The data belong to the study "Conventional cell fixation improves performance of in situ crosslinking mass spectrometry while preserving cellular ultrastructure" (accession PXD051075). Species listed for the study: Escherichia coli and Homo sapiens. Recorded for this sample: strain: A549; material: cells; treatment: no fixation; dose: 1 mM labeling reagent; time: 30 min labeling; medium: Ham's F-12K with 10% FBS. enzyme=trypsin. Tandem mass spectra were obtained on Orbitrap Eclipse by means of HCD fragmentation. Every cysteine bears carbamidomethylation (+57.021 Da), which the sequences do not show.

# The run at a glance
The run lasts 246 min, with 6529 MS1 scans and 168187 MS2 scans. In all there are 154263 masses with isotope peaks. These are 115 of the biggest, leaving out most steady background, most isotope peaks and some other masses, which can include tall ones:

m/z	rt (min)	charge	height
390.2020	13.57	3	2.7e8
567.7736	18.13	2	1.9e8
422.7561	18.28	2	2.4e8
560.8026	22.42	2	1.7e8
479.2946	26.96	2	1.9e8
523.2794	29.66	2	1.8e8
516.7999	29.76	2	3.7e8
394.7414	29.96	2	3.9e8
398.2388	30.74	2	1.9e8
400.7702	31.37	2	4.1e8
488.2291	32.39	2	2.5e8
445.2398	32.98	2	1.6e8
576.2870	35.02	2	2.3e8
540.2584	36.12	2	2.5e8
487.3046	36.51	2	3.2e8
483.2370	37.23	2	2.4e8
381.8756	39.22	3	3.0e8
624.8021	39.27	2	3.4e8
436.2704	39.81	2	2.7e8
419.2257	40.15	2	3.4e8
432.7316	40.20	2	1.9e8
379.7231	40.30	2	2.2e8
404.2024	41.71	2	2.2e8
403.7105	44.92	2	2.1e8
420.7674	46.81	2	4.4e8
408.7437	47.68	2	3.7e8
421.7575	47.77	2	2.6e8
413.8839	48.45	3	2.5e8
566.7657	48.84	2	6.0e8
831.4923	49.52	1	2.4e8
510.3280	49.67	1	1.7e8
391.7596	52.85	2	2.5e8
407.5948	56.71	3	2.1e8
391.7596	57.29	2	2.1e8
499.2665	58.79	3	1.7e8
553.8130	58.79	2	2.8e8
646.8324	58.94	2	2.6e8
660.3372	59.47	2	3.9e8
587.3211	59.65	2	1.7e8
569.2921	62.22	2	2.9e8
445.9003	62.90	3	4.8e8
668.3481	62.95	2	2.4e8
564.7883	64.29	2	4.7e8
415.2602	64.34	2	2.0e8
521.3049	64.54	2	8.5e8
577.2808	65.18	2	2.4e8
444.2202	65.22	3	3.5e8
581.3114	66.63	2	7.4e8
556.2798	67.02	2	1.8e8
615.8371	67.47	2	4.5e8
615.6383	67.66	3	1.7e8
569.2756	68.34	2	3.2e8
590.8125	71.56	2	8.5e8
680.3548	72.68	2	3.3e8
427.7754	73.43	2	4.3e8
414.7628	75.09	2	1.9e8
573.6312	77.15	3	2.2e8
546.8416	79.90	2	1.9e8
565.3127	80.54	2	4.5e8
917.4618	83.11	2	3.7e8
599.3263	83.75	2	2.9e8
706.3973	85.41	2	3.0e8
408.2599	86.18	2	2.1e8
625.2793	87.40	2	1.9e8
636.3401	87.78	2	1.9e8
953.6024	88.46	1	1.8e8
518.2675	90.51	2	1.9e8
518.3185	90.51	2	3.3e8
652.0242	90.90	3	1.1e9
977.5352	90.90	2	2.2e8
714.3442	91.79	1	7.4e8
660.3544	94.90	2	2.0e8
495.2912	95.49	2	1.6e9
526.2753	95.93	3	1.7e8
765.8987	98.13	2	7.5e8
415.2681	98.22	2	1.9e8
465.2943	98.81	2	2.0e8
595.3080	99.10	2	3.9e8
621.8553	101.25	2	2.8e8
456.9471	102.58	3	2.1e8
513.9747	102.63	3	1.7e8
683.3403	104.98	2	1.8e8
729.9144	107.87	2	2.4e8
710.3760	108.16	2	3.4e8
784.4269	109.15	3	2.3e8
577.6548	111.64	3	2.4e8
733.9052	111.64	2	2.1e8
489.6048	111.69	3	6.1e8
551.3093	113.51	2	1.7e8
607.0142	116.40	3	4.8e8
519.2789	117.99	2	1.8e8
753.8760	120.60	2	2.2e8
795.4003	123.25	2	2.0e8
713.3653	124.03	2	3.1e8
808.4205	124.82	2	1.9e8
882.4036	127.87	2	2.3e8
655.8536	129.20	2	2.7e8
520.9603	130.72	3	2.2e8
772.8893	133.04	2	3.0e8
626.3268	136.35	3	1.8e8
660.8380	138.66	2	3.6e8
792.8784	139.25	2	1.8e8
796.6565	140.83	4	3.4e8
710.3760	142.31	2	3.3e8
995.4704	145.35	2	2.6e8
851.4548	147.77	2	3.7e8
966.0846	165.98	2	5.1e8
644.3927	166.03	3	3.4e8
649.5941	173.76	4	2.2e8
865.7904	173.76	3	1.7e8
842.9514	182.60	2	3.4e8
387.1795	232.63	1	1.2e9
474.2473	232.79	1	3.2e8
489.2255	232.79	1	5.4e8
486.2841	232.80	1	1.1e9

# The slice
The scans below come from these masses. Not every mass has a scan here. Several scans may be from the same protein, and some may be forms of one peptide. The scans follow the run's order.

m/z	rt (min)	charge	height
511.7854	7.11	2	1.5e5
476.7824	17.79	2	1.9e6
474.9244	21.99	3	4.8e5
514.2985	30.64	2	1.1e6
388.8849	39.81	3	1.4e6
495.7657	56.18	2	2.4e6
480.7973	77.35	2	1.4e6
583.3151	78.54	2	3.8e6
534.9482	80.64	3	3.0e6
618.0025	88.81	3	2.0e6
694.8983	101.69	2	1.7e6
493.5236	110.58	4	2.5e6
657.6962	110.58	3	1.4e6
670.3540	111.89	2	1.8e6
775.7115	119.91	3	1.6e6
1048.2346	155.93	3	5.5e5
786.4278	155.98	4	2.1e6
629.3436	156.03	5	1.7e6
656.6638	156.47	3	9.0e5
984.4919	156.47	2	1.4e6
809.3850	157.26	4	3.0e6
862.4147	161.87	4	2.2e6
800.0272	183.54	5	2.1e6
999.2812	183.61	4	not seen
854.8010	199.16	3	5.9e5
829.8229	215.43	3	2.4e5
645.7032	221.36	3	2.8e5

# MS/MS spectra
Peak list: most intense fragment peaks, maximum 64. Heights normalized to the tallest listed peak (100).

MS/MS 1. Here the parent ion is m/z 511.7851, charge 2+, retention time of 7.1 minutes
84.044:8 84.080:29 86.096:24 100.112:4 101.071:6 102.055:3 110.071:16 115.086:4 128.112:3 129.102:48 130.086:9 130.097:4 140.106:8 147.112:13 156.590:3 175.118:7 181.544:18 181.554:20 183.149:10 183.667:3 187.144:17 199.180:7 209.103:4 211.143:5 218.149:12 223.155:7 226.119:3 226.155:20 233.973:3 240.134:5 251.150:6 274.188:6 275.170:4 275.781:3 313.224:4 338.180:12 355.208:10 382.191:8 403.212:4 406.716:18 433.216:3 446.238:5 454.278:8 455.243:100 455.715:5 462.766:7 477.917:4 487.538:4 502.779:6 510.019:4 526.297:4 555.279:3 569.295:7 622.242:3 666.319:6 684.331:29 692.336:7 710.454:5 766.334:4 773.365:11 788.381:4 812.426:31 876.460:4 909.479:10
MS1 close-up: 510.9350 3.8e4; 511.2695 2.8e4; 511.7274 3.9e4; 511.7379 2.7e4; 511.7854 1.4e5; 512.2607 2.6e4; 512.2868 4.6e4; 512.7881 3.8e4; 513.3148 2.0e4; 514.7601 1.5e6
Interpretation: LPKDDVHAK
Chance of being right: 99%
From: DNA-dependent protein kinase catalytic subunit (PRKDC, P78527)
Matched peaks: 84.080 -> Imm-K-17 | 86.096 -> Imm-L/I | 110.071 -> Imm-H | 129.102 -> y1-18 | 130.086 -> y1-17 | 147.112 -> y1 | 183.149 -> a2 | 209.103 -> int. HA | 211.143 -> b2 | 218.149 -> y2 | 226.155 -> int. PK | 338.180 -> y3-17 | 355.208 -> y3 | 403.212 -> b7^2+ | 406.716 -> y7^2+ | 446.238 -> y8-18^2+ | 454.278 -> y4 | 455.243 -> y8^2+ | 502.779 -> precursor-18^2+ | 555.279 -> int. PKDDV | 569.295 -> b5 | 666.319 -> y6-18 | 684.331 -> y6 | 692.336 -> int. PKDDVH | 812.426 -> y7 | 876.460 -> b8 | 909.479 -> y8

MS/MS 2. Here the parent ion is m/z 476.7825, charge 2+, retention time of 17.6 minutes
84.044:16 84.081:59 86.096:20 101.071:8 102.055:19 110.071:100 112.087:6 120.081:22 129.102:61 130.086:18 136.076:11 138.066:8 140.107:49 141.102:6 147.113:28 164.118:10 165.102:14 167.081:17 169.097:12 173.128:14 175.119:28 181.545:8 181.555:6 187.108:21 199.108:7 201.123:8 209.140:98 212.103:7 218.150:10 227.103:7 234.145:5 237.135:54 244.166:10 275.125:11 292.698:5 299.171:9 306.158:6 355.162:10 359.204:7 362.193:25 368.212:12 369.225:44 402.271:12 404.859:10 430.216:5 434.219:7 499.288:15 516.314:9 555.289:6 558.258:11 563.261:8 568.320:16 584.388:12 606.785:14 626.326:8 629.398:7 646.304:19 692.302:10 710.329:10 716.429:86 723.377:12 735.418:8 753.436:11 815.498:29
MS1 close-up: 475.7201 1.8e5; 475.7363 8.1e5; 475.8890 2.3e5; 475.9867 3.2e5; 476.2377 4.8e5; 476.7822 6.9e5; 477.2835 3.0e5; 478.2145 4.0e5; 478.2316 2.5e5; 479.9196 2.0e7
Interpretation: HVSLNK(prop)AK
Chance of being right: 90%
From: DNA-dependent protein kinase catalytic subunit (PRKDC, P78527)
Matched peaks: 84.081 -> Imm-K-17 | 86.096 -> Imm-L/I | 110.071 -> Imm-H | 129.102 -> y1-18 | 130.086 -> y1-17 | 147.113 -> y1 | 169.097 -> int. VS-18 | 187.108 -> int. VS | 201.123 -> y2-17 | 209.140 -> a2 | 218.150 -> y2 | 237.135 -> b2 | 299.171 -> int. NK(prop) | 306.158 -> b3-18 | 359.204 -> b6-18^2+ | 368.212 -> b6^2+ | 402.271 -> y3 | 499.288 -> y4-17 | 516.314 -> y4 | 629.398 -> y5 | 716.429 -> y6 | 735.418 -> b6 | 815.498 -> y7

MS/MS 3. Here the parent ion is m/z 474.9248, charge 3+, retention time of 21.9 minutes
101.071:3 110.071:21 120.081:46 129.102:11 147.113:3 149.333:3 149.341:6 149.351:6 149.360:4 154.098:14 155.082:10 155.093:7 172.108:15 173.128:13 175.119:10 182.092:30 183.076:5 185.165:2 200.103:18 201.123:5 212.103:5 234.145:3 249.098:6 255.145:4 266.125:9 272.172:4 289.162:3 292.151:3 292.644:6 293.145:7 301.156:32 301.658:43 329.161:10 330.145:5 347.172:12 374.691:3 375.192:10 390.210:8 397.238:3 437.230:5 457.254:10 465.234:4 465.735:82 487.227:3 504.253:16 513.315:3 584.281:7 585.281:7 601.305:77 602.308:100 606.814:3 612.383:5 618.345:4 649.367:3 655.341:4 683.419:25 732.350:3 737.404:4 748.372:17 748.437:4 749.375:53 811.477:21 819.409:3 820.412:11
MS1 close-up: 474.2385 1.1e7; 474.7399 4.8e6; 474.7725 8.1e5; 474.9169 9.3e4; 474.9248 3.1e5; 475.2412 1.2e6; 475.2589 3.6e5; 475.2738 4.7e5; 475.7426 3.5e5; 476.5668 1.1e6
Interpretation: LPKDDVHAK(prop)ESK
Chance of being right: 30%
From: DNA-dependent protein kinase catalytic subunit (PRKDC, P78527), if the peptide is right
Matched peaks: 110.071 -> Imm-H | 129.102 -> y1-18 | 147.113 -> y1 | 234.145 -> y2 | 437.230 -> y11^3+ | 606.814 -> y10^2+ | 618.345 -> y5 | 655.341 -> y11^2+

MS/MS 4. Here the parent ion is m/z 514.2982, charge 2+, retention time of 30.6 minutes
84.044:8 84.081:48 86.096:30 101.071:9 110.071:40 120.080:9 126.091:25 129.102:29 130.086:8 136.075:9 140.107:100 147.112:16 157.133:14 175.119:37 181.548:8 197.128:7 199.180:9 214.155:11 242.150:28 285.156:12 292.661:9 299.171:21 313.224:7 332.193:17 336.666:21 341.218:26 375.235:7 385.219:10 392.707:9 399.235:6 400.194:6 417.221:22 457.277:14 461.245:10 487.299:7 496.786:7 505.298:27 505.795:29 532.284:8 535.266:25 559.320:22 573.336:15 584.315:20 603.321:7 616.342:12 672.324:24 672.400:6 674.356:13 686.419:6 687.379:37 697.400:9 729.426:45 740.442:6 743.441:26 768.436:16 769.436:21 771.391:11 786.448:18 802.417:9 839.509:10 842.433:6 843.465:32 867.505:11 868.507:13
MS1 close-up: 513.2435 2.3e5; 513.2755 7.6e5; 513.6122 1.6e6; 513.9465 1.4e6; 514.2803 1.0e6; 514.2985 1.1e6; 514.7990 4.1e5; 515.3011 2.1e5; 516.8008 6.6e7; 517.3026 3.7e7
Interpretation: K(prop)GVAEQK(prop)R
Chance of being right: 85%
From: DNA-dependent protein kinase catalytic subunit (PRKDC, P78527)
Matched peaks: 84.044 -> Imm-E-18 | 101.071 -> Imm-Q | 157.133 -> a1 | 175.119 -> y1 | 214.155 -> a2 | 242.150 -> b2 | 313.224 -> a3 | 341.218 -> b3 | 487.299 -> y3 | 505.298 -> precursor-18^2+ | 616.342 -> y4 | 687.379 -> y5 | 768.436 -> y6-18 | 786.448 -> y6 | 843.465 -> y7

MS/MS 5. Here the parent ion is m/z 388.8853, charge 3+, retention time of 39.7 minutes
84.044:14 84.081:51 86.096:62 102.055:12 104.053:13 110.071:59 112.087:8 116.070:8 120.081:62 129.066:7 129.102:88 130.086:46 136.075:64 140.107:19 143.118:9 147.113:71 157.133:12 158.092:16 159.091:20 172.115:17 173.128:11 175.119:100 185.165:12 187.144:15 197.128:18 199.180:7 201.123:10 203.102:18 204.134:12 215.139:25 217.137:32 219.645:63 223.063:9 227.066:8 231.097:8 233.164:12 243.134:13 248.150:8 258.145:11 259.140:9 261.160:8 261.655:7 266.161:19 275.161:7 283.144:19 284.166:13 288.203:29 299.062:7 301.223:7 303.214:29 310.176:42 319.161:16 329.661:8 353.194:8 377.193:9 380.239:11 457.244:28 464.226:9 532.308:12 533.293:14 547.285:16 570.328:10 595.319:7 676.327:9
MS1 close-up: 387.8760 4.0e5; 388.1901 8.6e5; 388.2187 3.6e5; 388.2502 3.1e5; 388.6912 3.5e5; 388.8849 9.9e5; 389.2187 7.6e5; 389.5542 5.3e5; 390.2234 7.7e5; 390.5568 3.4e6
Interpretation: HKSIELFYK
Chance of being right: 99%
From: DNA-dependent protein kinase catalytic subunit (PRKDC, P78527)
Matched peaks: 84.044 -> Imm-E-18 | 84.081 -> Imm-K-17 | 86.096 -> Imm-L/I | 102.055 -> Imm-E | 110.071 -> Imm-H | 120.081 -> Imm-F | 129.102 -> y1-18 | 130.086 -> y1-17 | 136.075 -> Imm-Y | 147.113 -> y1 | 248.150 -> b2-18 | 266.161 -> b2 | 310.176 -> y2 | 353.194 -> b3 | 457.244 -> y3 | 570.328 -> y4 | 595.319 -> b5

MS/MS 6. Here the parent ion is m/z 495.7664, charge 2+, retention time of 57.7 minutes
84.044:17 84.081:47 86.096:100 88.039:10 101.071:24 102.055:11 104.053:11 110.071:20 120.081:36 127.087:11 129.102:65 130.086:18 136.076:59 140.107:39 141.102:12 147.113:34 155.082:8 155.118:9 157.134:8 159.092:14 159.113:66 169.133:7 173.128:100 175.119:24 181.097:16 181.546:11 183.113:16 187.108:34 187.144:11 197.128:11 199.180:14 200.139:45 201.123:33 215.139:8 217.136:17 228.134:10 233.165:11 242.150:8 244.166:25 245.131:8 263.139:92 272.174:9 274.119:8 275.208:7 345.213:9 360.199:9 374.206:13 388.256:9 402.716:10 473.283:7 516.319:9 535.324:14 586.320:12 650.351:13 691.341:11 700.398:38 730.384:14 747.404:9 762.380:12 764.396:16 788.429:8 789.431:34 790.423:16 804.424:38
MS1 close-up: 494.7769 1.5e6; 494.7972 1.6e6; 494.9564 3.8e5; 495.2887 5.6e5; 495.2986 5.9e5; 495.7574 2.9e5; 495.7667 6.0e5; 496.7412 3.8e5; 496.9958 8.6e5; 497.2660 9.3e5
Interpretation: SVGPDFGK(prop)K
Chance of being right: 80%
From: DNA-dependent protein kinase catalytic subunit (PRKDC, P78527), if the peptide is right
Matched peaks: 84.081 -> Imm-K-17 | 88.039 -> Imm-D | 120.081 -> Imm-F | 129.102 -> y1-18 | 130.086 -> y1-17 | 147.113 -> y1 | 159.113 -> a2 | 187.108 -> b2 | 374.206 -> y6^2+ | 388.256 -> y3 | 402.716 -> y7^2+ | 535.324 -> y4 | 650.351 -> y5 | 730.384 -> y6-17 | 747.404 -> y6 | 804.424 -> y7

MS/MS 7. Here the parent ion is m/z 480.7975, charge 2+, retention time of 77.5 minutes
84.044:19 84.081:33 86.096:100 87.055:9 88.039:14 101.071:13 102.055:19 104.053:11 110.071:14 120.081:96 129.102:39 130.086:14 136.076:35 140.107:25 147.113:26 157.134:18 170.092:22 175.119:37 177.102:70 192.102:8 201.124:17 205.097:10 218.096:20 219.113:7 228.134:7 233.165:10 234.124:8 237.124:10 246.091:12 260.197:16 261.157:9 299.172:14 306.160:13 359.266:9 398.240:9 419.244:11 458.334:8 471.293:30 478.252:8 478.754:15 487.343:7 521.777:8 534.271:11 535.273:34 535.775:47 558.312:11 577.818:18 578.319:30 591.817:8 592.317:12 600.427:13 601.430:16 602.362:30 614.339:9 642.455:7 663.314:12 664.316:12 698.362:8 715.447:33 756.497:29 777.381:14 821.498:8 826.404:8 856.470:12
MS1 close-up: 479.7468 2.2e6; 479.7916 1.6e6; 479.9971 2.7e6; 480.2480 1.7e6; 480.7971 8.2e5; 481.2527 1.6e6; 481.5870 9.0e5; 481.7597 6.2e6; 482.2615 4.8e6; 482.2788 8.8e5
Interpretation: GFNK(prop)VVLK
Chance of being right: 75%
From: DNA-dependent protein kinase catalytic subunit (PRKDC, P78527), if the peptide is right
Matched peaks: 84.081 -> Imm-K-17 | 86.096 -> Imm-L/I | 87.055 -> Imm-N | 120.081 -> Imm-F | 129.102 -> y1-18 | 130.086 -> y1-17 | 147.113 -> y1 | 177.102 -> a2 | 205.097 -> b2 | 260.197 -> y2 | 359.266 -> y3 | 398.240 -> int. NK(prop)V | 458.334 -> y4 | 642.455 -> y5 | 756.497 -> y6

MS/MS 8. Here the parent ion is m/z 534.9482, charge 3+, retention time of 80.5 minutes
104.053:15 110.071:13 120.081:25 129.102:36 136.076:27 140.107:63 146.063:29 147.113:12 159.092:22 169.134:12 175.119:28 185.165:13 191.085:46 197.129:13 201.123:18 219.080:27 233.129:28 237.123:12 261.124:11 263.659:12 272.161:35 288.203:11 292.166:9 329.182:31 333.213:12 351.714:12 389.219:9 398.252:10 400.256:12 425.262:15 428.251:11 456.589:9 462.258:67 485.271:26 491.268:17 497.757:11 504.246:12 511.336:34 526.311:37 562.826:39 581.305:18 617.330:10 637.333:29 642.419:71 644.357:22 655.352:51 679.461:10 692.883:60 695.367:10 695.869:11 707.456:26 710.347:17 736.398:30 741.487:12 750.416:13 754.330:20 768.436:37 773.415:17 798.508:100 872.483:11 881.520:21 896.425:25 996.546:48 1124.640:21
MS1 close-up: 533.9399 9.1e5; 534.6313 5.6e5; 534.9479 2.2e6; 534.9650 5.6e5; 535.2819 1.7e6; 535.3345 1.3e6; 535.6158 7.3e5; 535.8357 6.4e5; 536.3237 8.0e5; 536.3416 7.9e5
Interpretation: MSPYKDILETHLR
Chance of being right: 99%
From: DNA-dependent protein kinase catalytic subunit (PRKDC, P78527)
Matched peaks: 104.053 -> Imm-M | 110.071 -> Imm-H | 136.076 -> Imm-Y | 175.119 -> y1 | 191.085 -> a2 | 219.080 -> b2 | 263.659 -> y4^2+ | 288.203 -> y2 | 389.219 -> int. PYK | 425.262 -> y3 | 462.258 -> y11^3+ | 491.268 -> y12^3+ | 504.246 -> int. PYKD | 526.311 -> y4 | 562.826 -> y9^2+ | 617.330 -> int. PYKDI | 644.357 -> y10^2+ | 655.352 -> y5 | 692.883 -> y11^2+ | 736.398 -> y12^2+ | 768.436 -> y6 | 881.520 -> y7 | 996.546 -> y8 | 1124.640 -> y9
Looks chimeric with: RLQLPVWEYKDR (3+, m/z 534.96): 398.252 -> b3 | 511.336 -> b4 | 581.305 -> y4 | 707.456 -> b6 | 710.347 -> y5 | 896.425 -> y6

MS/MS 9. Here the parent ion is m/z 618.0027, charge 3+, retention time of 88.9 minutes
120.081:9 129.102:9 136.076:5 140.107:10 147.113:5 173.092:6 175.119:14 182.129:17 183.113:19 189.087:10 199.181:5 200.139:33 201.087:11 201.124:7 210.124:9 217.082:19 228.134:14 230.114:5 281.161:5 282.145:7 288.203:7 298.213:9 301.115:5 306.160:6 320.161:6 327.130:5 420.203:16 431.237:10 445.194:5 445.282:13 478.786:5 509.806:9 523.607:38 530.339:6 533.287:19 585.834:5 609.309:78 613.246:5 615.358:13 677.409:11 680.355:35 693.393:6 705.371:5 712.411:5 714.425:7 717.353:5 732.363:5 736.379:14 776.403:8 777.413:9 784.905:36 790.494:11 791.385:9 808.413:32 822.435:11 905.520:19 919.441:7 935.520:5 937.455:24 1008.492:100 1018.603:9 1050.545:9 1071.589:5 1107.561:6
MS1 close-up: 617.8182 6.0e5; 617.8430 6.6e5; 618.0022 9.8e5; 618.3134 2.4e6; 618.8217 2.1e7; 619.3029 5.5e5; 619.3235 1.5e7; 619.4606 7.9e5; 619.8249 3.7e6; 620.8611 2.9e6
Interpretation: LGLPGDEVDNKVK(prop)GAAGR
Chance of being right: 40%
From: DNA-dependent protein kinase catalytic subunit (PRKDC, P78527), if the peptide is right
Matched peaks: 175.119 -> y1 | 431.237 -> y5 | 478.786 -> y9^2+ | 523.607 -> y15^3+ | 585.834 -> y11^2+ | 615.358 -> y6 | 714.425 -> y7 | 736.379 -> y14^2+ | 784.905 -> y15^2+ | 1071.589 -> y10

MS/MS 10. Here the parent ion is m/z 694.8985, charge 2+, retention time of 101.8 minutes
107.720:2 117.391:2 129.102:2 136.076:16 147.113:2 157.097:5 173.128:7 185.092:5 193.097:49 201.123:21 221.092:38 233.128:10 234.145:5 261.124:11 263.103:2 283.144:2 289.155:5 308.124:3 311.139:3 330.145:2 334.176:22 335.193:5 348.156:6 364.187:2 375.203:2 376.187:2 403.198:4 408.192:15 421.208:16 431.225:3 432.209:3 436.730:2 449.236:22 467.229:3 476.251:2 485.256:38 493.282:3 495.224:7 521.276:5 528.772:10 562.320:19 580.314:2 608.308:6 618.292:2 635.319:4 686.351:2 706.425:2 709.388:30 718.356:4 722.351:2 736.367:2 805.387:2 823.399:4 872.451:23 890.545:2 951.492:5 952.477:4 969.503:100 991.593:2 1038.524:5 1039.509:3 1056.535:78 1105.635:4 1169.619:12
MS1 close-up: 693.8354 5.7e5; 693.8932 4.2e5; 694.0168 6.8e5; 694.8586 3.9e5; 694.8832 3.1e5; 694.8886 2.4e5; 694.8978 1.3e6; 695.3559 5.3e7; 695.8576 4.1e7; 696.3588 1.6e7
Interpretation: SPVNTK(prop)SLFK(prop)R
Chance of being right: 35%
From: DNA-dependent protein kinase catalytic subunit (PRKDC, P78527), if the peptide is right
Matched peaks: 157.097 -> a2 | 185.092 -> b2 | 706.425 -> y5 | 890.545 -> y6 | 991.593 -> y7 | 1105.635 -> y8

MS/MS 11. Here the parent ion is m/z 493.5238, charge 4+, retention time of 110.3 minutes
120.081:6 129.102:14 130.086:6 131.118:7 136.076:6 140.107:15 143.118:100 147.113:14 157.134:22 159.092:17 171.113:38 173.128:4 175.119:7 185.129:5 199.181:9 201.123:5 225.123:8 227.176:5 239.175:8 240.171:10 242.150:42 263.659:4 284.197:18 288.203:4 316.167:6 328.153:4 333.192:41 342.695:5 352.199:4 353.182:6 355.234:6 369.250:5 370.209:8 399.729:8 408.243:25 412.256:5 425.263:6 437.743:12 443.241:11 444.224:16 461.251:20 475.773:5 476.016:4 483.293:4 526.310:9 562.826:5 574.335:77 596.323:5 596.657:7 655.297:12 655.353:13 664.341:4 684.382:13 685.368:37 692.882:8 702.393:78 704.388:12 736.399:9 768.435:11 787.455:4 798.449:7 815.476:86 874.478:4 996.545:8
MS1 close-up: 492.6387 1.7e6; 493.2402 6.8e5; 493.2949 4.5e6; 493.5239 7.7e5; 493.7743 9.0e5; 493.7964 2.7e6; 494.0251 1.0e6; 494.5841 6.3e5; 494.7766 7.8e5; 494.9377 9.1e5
Relative to scan 8, this peptide measures about 368.24 Da heavier. Shared peaks include scan 8's y4, y4^2+, y5, y6, y8, y9^2+, y11^2+ and y12^2+.
Interpretation: ALK(prop)MSPYKDILETHLR
Chance of being right: 75%
From: DNA-dependent protein kinase catalytic subunit (PRKDC, P78527), if the peptide is right
Matched peaks: 136.076 -> Imm-Y | 157.134 -> a2 | 175.119 -> y1 | 185.129 -> b2 | 263.659 -> y4^2+ | 288.203 -> y2 | 342.695 -> b6^2+ | 369.250 -> b3 | 425.263 -> y3 | 526.310 -> y4 | 562.826 -> y9^2+ | 596.323 -> y14^3+ | 596.657 -> y14^3+ 13C | 655.353 -> y5 | 684.382 -> b6 | 692.882 -> y11^2+ | 736.399 -> y12^2+ | 768.435 -> y6 | 996.545 -> y8

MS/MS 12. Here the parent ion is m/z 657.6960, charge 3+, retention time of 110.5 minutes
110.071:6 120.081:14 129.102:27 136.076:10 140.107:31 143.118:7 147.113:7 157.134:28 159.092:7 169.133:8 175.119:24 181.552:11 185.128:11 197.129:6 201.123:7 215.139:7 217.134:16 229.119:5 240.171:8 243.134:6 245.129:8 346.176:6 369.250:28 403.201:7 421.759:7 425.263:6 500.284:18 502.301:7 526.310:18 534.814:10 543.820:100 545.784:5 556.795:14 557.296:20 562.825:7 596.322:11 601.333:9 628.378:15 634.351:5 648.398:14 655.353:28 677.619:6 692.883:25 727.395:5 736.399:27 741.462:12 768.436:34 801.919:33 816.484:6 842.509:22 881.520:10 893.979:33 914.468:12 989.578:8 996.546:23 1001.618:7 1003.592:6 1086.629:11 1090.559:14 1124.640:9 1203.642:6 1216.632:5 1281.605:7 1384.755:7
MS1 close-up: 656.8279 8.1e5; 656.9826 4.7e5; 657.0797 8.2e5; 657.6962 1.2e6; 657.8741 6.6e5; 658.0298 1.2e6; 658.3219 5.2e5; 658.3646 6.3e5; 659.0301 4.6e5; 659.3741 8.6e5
Relative to scan 8, the neutral mass is about 368.24 Da heavier. The peaks in common include scan 8's y5, y6, y7, y8, y9, y9^2+, y11^2+ and y12^2+.
Interpretation: ALK(prop)MSPYKDILETHLR
Chance of being right: 90%
From: DNA-dependent protein kinase catalytic subunit (PRKDC, P78527)
Matched peaks: 110.071 -> Imm-H | 136.076 -> Imm-Y | 157.134 -> a2 | 175.119 -> y1 | 185.128 -> b2 | 201.123 -> int. DI-28 | 215.139 -> int. LE-28 | 229.119 -> int. DI | 243.134 -> int. LE | 369.250 -> b3 | 403.201 -> int. K(prop)MS | 425.263 -> y3 | 526.310 -> y4 | 545.784 -> b9^2+ | 562.825 -> y9^2+ | 596.322 -> y14^3+ | 655.353 -> y5 | 692.883 -> y11^2+ | 727.395 -> y12-18^2+ | 736.399 -> y12^2+ | 768.436 -> y6 | 801.919 -> y13^2+ | 881.520 -> y7 | 893.979 -> y14^2+ | 996.546 -> y8 | 1090.559 -> b9 | 1124.640 -> y9 | 1203.642 -> b10 | 1384.755 -> y11

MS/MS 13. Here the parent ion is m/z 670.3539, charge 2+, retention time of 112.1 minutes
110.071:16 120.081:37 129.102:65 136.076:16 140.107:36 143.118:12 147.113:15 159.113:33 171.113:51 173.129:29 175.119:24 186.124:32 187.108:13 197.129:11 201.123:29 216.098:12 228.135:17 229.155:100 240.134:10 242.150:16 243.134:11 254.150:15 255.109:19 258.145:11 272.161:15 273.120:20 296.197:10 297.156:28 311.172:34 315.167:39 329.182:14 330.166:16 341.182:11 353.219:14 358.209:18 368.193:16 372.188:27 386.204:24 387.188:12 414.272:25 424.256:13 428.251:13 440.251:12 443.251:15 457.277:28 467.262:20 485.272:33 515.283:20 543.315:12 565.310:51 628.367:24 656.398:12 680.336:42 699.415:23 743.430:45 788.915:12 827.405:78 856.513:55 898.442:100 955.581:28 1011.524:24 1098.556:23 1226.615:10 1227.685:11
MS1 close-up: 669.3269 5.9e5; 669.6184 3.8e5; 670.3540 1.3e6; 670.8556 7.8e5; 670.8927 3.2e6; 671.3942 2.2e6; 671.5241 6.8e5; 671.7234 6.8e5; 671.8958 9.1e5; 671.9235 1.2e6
Interpretation: LGASLAFN(deam)NIYR
Chance of being right: 98%
From: DNA-dependent protein kinase catalytic subunit (PRKDC, P78527)
Matched peaks: 120.081 -> Imm-F | 136.076 -> Imm-Y | 143.118 -> a2 | 171.113 -> b2 | 175.119 -> y1 | 216.098 -> int. GAS | 242.150 -> b3 | 254.150 -> int. ASL-18 | 272.161 -> int. ASL | 311.172 -> b4-18 | 329.182 -> b4 | 424.256 -> b5-18 | 565.310 -> y4 | 680.336 -> y5 | 827.405 -> y6 | 898.442 -> y7 | 1011.524 -> y8 | 1098.556 -> y9 | 1226.615 -> y11

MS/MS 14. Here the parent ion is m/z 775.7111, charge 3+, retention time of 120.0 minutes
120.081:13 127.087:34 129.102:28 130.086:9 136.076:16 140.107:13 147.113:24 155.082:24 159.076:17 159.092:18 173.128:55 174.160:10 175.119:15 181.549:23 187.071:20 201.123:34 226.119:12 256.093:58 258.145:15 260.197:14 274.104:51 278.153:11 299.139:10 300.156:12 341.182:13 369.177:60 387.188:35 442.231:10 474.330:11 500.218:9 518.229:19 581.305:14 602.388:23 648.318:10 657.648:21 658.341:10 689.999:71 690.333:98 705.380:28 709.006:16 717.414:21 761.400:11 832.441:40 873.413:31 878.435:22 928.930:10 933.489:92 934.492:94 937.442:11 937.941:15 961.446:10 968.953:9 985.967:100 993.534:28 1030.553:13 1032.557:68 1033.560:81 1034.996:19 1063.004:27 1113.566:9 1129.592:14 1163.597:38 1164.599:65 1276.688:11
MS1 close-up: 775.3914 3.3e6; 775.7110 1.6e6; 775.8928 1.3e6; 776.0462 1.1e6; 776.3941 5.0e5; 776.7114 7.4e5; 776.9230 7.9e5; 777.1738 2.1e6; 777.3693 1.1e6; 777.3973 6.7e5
Interpretation: SLGPPQGEEDSVPRDLPSWMK
Chance of being right: 99%
From: DNA-dependent protein kinase catalytic subunit (PRKDC, P78527)
Matched peaks: 129.102 -> y1-18 | 130.086 -> y1-17 | 147.113 -> y1 | 159.092 -> Imm-W | 173.128 -> a2 | 201.123 -> b2 | 258.145 -> b3 | 278.153 -> y2 | 648.318 -> y5 | 658.341 -> y11^2+ | 689.999 -> y18^3+ | 690.333 -> y18^3+ 13C | 709.006 -> y19^3+ | 761.400 -> y6 | 873.413 -> y15^2+ | 928.930 -> y16-17^2+ | 937.442 -> y16^2+ | 937.941 -> y16^2+ 13C | 985.967 -> y17^2+ | 1063.004 -> y19^2+ | 1129.592 -> y9

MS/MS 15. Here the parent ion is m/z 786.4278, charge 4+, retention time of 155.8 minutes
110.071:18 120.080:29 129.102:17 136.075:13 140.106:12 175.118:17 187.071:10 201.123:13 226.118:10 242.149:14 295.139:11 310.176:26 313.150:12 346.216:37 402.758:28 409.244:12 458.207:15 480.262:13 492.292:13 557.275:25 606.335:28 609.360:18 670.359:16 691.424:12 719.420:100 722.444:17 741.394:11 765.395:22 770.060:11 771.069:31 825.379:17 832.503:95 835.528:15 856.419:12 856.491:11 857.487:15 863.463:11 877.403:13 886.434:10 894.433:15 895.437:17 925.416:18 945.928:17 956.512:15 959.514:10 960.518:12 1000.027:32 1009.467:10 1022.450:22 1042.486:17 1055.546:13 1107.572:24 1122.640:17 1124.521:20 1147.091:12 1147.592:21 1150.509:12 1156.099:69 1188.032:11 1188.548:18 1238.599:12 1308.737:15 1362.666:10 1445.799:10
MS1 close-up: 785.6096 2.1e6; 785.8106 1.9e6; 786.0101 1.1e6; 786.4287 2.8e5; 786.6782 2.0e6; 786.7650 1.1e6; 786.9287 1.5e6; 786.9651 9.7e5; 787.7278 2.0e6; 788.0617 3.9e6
Interpretation: AGLLHNILPSQSTDLHHSVGTELLSLVYK
Chance of being right: 99%
From: DNA-dependent protein kinase catalytic subunit (PRKDC, P78527)
Matched peaks: 110.071 -> Imm-H | 129.102 -> y1-18 | 136.075 -> Imm-Y | 201.123 -> int. LS | 242.149 -> b3 | 295.139 -> int. PSQ-18 | 310.176 -> y2 | 313.150 -> int. PSQ | 409.244 -> y3 | 492.292 -> b5 | 606.335 -> b6 | 609.360 -> y5 | 691.424 -> a7 | 719.420 -> b7 | 722.444 -> y6 | 770.060 -> b22^3+ | 771.069 -> y21^3+ | 832.503 -> b8 | 835.528 -> y7 | 956.512 -> y17^2+ | 1000.027 -> y18^2+ | 1055.546 -> y19-17^2+ | 1107.572 -> y20^2+ | 1122.640 -> y10 | 1147.091 -> y21-18^2+ | 1147.592 -> y21-17^2+ | 1156.099 -> y21^2+ | 1308.737 -> y12 | 1445.799 -> y13
Looks chimeric with: SPCIVLADADLDNAVEFAHHGVFYHQGQCCIAASR (5+, m/z 786.56): 175.118 -> y1 | 458.207 -> b4 | 557.275 -> b5 | 670.359 -> b6 | 741.394 -> b7 | 856.419 -> b8 | 1022.450 -> y9 | 1042.486 -> b10 | 1150.509 -> y10

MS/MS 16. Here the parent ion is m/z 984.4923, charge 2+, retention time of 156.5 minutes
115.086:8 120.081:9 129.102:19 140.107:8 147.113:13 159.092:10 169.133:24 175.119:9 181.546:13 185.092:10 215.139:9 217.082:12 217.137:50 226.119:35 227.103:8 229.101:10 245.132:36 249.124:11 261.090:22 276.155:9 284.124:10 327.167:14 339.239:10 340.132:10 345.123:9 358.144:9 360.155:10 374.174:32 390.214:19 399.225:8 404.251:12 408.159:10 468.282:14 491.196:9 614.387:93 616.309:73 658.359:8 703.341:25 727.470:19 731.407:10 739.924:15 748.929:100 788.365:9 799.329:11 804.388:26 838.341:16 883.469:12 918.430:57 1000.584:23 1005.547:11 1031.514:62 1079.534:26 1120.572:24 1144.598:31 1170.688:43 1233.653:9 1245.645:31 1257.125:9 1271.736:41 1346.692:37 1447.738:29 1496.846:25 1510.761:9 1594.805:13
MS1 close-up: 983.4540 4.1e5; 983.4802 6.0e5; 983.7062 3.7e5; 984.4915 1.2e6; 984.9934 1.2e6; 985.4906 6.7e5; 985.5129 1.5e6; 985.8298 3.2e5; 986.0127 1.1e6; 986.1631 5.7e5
Interpretation: IMEFTTTLLNTSPEGWK
Chance of being right: 99%
From: DNA-dependent protein kinase catalytic subunit (PRKDC, P78527)
Matched peaks: 120.081 -> Imm-F | 129.102 -> y1-18 | 147.113 -> y1 | 159.092 -> Imm-W | 217.137 -> a2 | 245.132 -> b2 | 284.124 -> int. PEG | 374.174 -> b3 | 390.214 -> y3 | 408.159 -> int. MEF | 616.309 -> y5 | 703.341 -> y6 | 804.388 -> y7 | 918.430 -> y8 | 1031.514 -> y9 | 1144.598 -> y10 | 1245.645 -> y11 | 1346.692 -> y12 | 1447.738 -> y13 | 1594.805 -> y14

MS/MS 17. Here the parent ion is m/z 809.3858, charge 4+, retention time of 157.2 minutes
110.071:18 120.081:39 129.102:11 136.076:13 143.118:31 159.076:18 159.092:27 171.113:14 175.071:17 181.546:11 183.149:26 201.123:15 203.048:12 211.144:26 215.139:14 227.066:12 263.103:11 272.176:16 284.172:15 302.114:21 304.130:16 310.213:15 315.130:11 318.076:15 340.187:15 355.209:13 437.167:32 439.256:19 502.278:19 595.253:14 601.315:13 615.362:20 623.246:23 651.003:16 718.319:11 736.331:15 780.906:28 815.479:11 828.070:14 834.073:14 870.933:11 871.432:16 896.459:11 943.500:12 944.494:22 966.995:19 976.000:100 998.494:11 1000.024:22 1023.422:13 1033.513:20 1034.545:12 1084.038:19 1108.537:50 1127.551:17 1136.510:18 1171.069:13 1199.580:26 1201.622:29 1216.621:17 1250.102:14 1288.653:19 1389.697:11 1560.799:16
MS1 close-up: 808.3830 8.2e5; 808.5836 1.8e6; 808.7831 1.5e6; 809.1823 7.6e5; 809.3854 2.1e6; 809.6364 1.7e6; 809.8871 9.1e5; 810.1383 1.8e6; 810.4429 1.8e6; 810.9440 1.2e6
Interpretation: SSFDWLTGSSTDPLVDHTSPSSDSLLFAHK
Chance of being right: 99%
From: DNA-dependent protein kinase catalytic subunit (PRKDC, P78527)
Matched peaks: 110.071 -> Imm-H | 120.081 -> Imm-F | 129.102 -> y1-18 | 159.076 -> int. TG | 159.092 -> Imm-W | 175.071 -> b2 | 183.149 -> int. PL-28 | 201.123 -> int. SL | 211.144 -> int. PL | 215.139 -> int. LT | 263.103 -> int. FD | 284.172 -> y2 | 302.114 -> int. DW | 304.130 -> b3-18 | 310.213 -> int. PLV | 355.209 -> y3 | 437.167 -> b4 | 502.278 -> y4 | 595.253 -> a5 | 601.315 -> y11^2+ | 615.362 -> y5 | 623.246 -> b5 | 651.003 -> y18^3+ | 718.319 -> b6-18 | 736.331 -> b6 | 815.479 -> y7 | 870.933 -> y16^2+ | 871.432 -> y25^3+ | 966.995 -> y18-18^2+ | 976.000 -> y18^2+ | 1033.513 -> y19^2+ | 1084.038 -> y20^2+ | 1127.551 -> y21^2+ | 1171.069 -> y22^2+ | 1199.580 -> y23^2+ | 1201.622 -> y11 | 1250.102 -> y24^2+ | 1288.653 -> y12 | 1389.697 -> y13

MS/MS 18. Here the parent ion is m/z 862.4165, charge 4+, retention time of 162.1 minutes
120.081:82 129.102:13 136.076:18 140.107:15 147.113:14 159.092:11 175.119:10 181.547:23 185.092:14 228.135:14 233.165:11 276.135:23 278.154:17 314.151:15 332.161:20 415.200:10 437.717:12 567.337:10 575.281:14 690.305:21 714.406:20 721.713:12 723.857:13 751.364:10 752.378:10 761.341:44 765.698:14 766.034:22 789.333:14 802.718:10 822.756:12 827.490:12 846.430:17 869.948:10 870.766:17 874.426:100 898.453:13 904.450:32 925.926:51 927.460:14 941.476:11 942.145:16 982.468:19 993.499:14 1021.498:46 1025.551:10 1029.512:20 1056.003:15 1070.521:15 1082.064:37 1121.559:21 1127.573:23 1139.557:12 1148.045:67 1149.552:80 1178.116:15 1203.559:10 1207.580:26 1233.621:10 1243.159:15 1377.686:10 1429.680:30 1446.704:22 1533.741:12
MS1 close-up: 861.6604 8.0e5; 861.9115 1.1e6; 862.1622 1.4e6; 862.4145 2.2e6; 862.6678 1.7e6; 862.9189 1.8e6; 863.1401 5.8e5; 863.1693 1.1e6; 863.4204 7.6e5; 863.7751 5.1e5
Interpretation: SSFDWLTGSSTDPLVDHTSPSSDSLLFAHK(prop)R
Chance of being right: 35%
From: DNA-dependent protein kinase catalytic subunit (PRKDC, P78527), if the peptide is right
Matched peaks: 120.081 -> Imm-F | 159.092 -> Imm-W | 175.119 -> y1 | 415.200 -> int. DWL | 567.337 -> y4 | 714.406 -> y5 | 721.713 -> y19^3+ | 822.756 -> y22^3+ | 827.490 -> y6 | 869.948 -> y15^2+ | 870.766 -> y24^3+ | 904.450 -> y25^3+ | 927.460 -> y16^2+ | 942.145 -> y26^3+ | 1082.064 -> y19^2+ | 1149.552 -> precursor^3+ | 1233.621 -> y22^2+

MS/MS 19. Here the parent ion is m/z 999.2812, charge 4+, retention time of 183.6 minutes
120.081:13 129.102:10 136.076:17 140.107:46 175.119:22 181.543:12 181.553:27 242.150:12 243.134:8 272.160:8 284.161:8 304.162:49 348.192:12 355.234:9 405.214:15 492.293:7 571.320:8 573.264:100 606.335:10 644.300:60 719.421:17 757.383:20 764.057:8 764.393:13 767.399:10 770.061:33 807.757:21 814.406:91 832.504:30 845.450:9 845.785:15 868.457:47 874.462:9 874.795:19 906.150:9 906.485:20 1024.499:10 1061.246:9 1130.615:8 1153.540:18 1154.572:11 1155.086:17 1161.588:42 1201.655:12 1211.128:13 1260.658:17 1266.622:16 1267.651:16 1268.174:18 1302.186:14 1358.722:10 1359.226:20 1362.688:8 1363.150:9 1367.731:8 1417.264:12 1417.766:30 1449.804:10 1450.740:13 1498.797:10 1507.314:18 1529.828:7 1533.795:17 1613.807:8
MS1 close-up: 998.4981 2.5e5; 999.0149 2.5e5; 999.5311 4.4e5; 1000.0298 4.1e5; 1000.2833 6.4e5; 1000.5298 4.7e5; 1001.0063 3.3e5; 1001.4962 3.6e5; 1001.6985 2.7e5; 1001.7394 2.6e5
Against scan 15, this peptide measures about 851.41 Da heavier. Shared peaks include scan 15's b3, b5, b6, b7, b8 and b22^3+. Moved by the same mass: scan 15's y2 to 1161.588 (y10 here), y3 to 1260.658 (y11 here).
Interpretation: AGLLHNILPSQSTDLHHSVGTELLSLVYK(prop)GIAPGDER
Chance of being right: 90%
From: DNA-dependent protein kinase catalytic subunit (PRKDC, P78527)
Matched peaks: 136.076 -> Imm-Y | 175.119 -> y1 | 242.150 -> b3 | 243.134 -> int. EL | 304.162 -> y2 | 348.192 -> int. YK(prop) | 355.234 -> b4 | 405.214 -> int. YK(prop)G | 492.293 -> b5 | 573.264 -> y5 | 606.335 -> b6 | 644.300 -> y6 | 719.421 -> b7 | 757.383 -> y7 | 770.061 -> b22^3+ | 807.757 -> b23^3+ | 814.406 -> y8 | 832.504 -> b8 | 845.450 -> b24^3+ | 845.785 -> b24^3+ 13C | 874.462 -> b25^3+ | 874.795 -> b25^3+ 13C | 1161.588 -> y10 | 1211.128 -> b23^2+ | 1260.658 -> y11 | 1302.186 -> b25-18^2+ | 1358.722 -> b26-18^2+ | 1359.226 -> b26-17^2+ | 1367.731 -> b26^2+ | 1417.264 -> b27^2+ | 1417.766 -> b27^2+ 13C | 1498.797 -> b28^2+

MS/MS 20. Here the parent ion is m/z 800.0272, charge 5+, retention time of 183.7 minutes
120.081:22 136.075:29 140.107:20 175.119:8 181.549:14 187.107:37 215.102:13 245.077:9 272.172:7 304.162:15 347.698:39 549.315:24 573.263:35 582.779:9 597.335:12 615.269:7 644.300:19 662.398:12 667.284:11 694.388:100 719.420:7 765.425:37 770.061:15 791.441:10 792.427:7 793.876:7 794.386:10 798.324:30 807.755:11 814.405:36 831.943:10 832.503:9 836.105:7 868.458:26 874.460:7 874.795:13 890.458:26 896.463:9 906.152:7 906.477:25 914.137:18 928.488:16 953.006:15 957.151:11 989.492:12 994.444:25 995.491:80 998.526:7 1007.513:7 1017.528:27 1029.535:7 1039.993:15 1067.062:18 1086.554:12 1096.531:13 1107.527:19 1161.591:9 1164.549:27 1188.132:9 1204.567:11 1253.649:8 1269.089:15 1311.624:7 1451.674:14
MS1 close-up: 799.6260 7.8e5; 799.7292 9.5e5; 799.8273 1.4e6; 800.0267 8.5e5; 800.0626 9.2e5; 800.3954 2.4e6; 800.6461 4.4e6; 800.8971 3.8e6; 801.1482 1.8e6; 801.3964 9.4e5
Interpretation: AGLLHNILPSQSTDLHHSVGTELLSLVYK(prop)GIAPGDER isolated at M+2
Chance of being right: 40%
From: DNA-dependent protein kinase catalytic subunit (PRKDC, P78527), if the peptide is right
Matched peaks: 136.075 -> Imm-Y | 175.119 -> y1 | 304.162 -> y2 | 573.263 -> y5 | 644.300 -> y6 | 719.420 -> b7 | 770.061 -> b22^3+ | 807.755 -> b23^3+ | 814.405 -> y8 | 832.503 -> b8 | 874.460 -> b25^3+ | 874.795 -> b25^3+ 13C | 998.526 -> y9 | 1161.591 -> y10

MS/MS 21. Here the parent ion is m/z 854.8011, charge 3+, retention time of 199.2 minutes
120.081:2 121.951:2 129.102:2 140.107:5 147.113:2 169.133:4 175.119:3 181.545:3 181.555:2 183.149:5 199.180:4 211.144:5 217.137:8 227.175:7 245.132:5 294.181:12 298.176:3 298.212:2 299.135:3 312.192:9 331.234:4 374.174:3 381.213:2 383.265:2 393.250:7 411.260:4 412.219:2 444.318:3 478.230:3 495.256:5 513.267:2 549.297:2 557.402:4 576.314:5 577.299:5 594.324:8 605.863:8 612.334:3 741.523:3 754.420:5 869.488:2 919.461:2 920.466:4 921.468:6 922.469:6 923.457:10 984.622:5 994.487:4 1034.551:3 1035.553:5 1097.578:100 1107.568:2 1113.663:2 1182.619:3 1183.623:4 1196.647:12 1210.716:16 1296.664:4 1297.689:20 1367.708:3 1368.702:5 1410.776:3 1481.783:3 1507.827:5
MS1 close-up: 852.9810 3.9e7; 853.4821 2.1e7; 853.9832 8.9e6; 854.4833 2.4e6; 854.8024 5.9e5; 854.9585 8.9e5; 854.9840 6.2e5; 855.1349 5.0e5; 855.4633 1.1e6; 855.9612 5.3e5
Relative to scan 16, the neutral mass is about 594.41 Da heavier. Shared peaks include that scan's b2, b3 and y1. Shifted by that mass: that scan's y3 to 984.622 (y7 here), y5 to 1210.716 (y9 here).
Interpretation: IMEFTTTLLNTSPEGWK(prop)LLK(prop)K
Chance of being right: 85%
Other candidates: IMEFTTTLLNTSPEGWK(prop)LLKK(prop) (5%)
From: DNA-dependent protein kinase catalytic subunit (PRKDC, P78527)
Matched peaks (top candidate): 120.081 -> Imm-F | 129.102 -> y1-18 | 147.113 -> y1 | 217.137 -> a2 | 245.132 -> b2 | 331.234 -> y2 | 374.174 -> b3 | 444.318 -> y3 | 557.402 -> y4 | 605.863 -> y9^2+ | 741.523 -> y5 | 919.461 -> b8-18 | 984.622 -> y7 | 994.487 -> b17-18^2+ | 1113.663 -> y8 | 1210.716 -> y9

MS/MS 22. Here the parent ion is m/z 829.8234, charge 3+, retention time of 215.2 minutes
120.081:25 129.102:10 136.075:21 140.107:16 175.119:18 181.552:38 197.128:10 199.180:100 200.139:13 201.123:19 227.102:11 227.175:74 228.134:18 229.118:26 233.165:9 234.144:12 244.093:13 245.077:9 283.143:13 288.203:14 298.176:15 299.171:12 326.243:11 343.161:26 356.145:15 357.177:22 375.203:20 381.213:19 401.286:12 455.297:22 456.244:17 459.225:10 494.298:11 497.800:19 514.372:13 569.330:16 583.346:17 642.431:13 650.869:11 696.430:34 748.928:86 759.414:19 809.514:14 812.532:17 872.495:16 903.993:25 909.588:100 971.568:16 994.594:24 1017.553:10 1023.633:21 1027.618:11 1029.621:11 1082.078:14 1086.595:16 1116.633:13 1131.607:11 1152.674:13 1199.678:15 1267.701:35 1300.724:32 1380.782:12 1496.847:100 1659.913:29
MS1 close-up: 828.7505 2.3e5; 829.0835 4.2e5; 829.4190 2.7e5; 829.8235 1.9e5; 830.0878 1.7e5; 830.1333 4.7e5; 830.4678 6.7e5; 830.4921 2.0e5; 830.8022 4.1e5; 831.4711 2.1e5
Interpretation: LAK(prop)DVLIQGLIDENPGLQLIIR
Chance of being right: 85%
From: DNA-dependent protein kinase catalytic subunit (PRKDC, P78527)
Matched peaks: 175.119 -> y1 | 288.203 -> y2 | 299.171 -> int. IQG | 326.243 -> int. VLI | 401.286 -> y3 | 455.297 -> y8^2+ | 497.800 -> b9^2+ | 514.372 -> y4 | 583.346 -> b5 | 642.431 -> y5 | 696.430 -> b6 | 809.514 -> b7 | 812.532 -> y7 | 909.588 -> y8 | 994.594 -> b9 | 1023.633 -> y9 | 1152.674 -> y10 | 1267.701 -> y11 | 1380.782 -> y12

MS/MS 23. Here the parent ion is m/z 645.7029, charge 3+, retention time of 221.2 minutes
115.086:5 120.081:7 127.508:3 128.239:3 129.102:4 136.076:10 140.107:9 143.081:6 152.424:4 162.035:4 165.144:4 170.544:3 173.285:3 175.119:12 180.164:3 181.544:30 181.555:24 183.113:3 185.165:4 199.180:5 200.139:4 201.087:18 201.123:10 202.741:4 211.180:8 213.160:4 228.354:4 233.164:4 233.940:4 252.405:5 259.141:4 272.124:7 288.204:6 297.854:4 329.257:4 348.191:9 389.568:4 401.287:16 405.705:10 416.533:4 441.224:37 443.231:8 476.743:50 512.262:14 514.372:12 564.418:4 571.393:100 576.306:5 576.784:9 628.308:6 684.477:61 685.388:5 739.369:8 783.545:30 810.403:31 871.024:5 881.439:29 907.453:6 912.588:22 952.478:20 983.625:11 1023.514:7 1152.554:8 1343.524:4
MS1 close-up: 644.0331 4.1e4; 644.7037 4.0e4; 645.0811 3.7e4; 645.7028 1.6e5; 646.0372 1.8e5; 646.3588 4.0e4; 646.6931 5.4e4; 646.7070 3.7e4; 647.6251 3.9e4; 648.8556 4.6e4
Interpretation: unidentified

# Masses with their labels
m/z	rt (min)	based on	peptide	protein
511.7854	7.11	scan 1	LPKDDVHAK	PRKDC
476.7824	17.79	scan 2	HVSLNK(prop)AK	PRKDC
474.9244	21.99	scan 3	LPKDDVHAK(prop)ESK (only a guess)	PRKDC, if the peptide is right
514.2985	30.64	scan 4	K(prop)GVAEQK(prop)R	PRKDC
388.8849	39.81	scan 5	HKSIELFYK	PRKDC
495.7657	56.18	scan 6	SVGPDFGK(prop)K (uncertain)	PRKDC, if the peptide is right
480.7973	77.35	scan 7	GFNK(prop)VVLK (uncertain)	PRKDC, if the peptide is right
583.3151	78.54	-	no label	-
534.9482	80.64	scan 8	MSPYKDILETHLR	PRKDC
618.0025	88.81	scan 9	LGLPGDEVDNKVK(prop)GAAGR (only a guess)	PRKDC, if the peptide is right
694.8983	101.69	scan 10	SPVNTK(prop)SLFK(prop)R (only a guess)	PRKDC, if the peptide is right
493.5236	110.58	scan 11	ALK(prop)MSPYKDILETHLR (uncertain)	PRKDC, if the peptide is right
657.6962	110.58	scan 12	ALK(prop)MSPYKDILETHLR	PRKDC
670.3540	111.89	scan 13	LGASLAFN(deam)NIYR	PRKDC
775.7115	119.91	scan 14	SLGPPQGEEDSVPRDLPSWMK	PRKDC
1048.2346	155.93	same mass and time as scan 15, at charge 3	AGLLHNILPSQSTDLHHSVGTELLSLVYK	PRKDC
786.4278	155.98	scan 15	AGLLHNILPSQSTDLHHSVGTELLSLVYK	PRKDC
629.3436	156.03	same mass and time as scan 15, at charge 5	AGLLHNILPSQSTDLHHSVGTELLSLVYK	PRKDC
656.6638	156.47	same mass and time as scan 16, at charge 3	IMEFTTTLLNTSPEGWK	PRKDC
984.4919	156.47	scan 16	IMEFTTTLLNTSPEGWK	PRKDC
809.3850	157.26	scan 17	SSFDWLTGSSTDPLVDHTSPSSDSLLFAHK	PRKDC
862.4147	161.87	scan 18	SSFDWLTGSSTDPLVDHTSPSSDSLLFAHK(prop)R (only a guess)	PRKDC, if the peptide is right
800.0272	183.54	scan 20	AGLLHNILPSQSTDLHHSVGTELLSLVYK(prop)GIAPGDER isolated at M+2 (only a guess)	PRKDC, if the peptide is right
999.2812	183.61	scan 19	AGLLHNILPSQSTDLHHSVGTELLSLVYK(prop)GIAPGDER	PRKDC
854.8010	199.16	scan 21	IMEFTTTLLNTSPEGWK(prop)LLK(prop)K (site uncertain)	PRKDC
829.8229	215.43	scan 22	LAK(prop)DVLIQGLIDENPGLQLIIR	PRKDC
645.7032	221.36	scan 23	no label	-

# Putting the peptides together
- Scans 1, 2, 4, 5, 8, 12, 13, 14, 15, 16, 17, 19, 21 and 22: 14 peptides of DNA-dependent protein kinase catalytic subunit (PRKDC, P78527). These scans cover residues 1076-1087, 1142-1149, 1185-1193, 1341-1361, 1405-1420, 1461-1497, 1884-1892, 2107-2127, 2501-2522, 2654-2683 and 2746-2753 of its 4128 residues. Scans 3, 6, 7, 9, 10, 11, 18 and 20 may belong here too.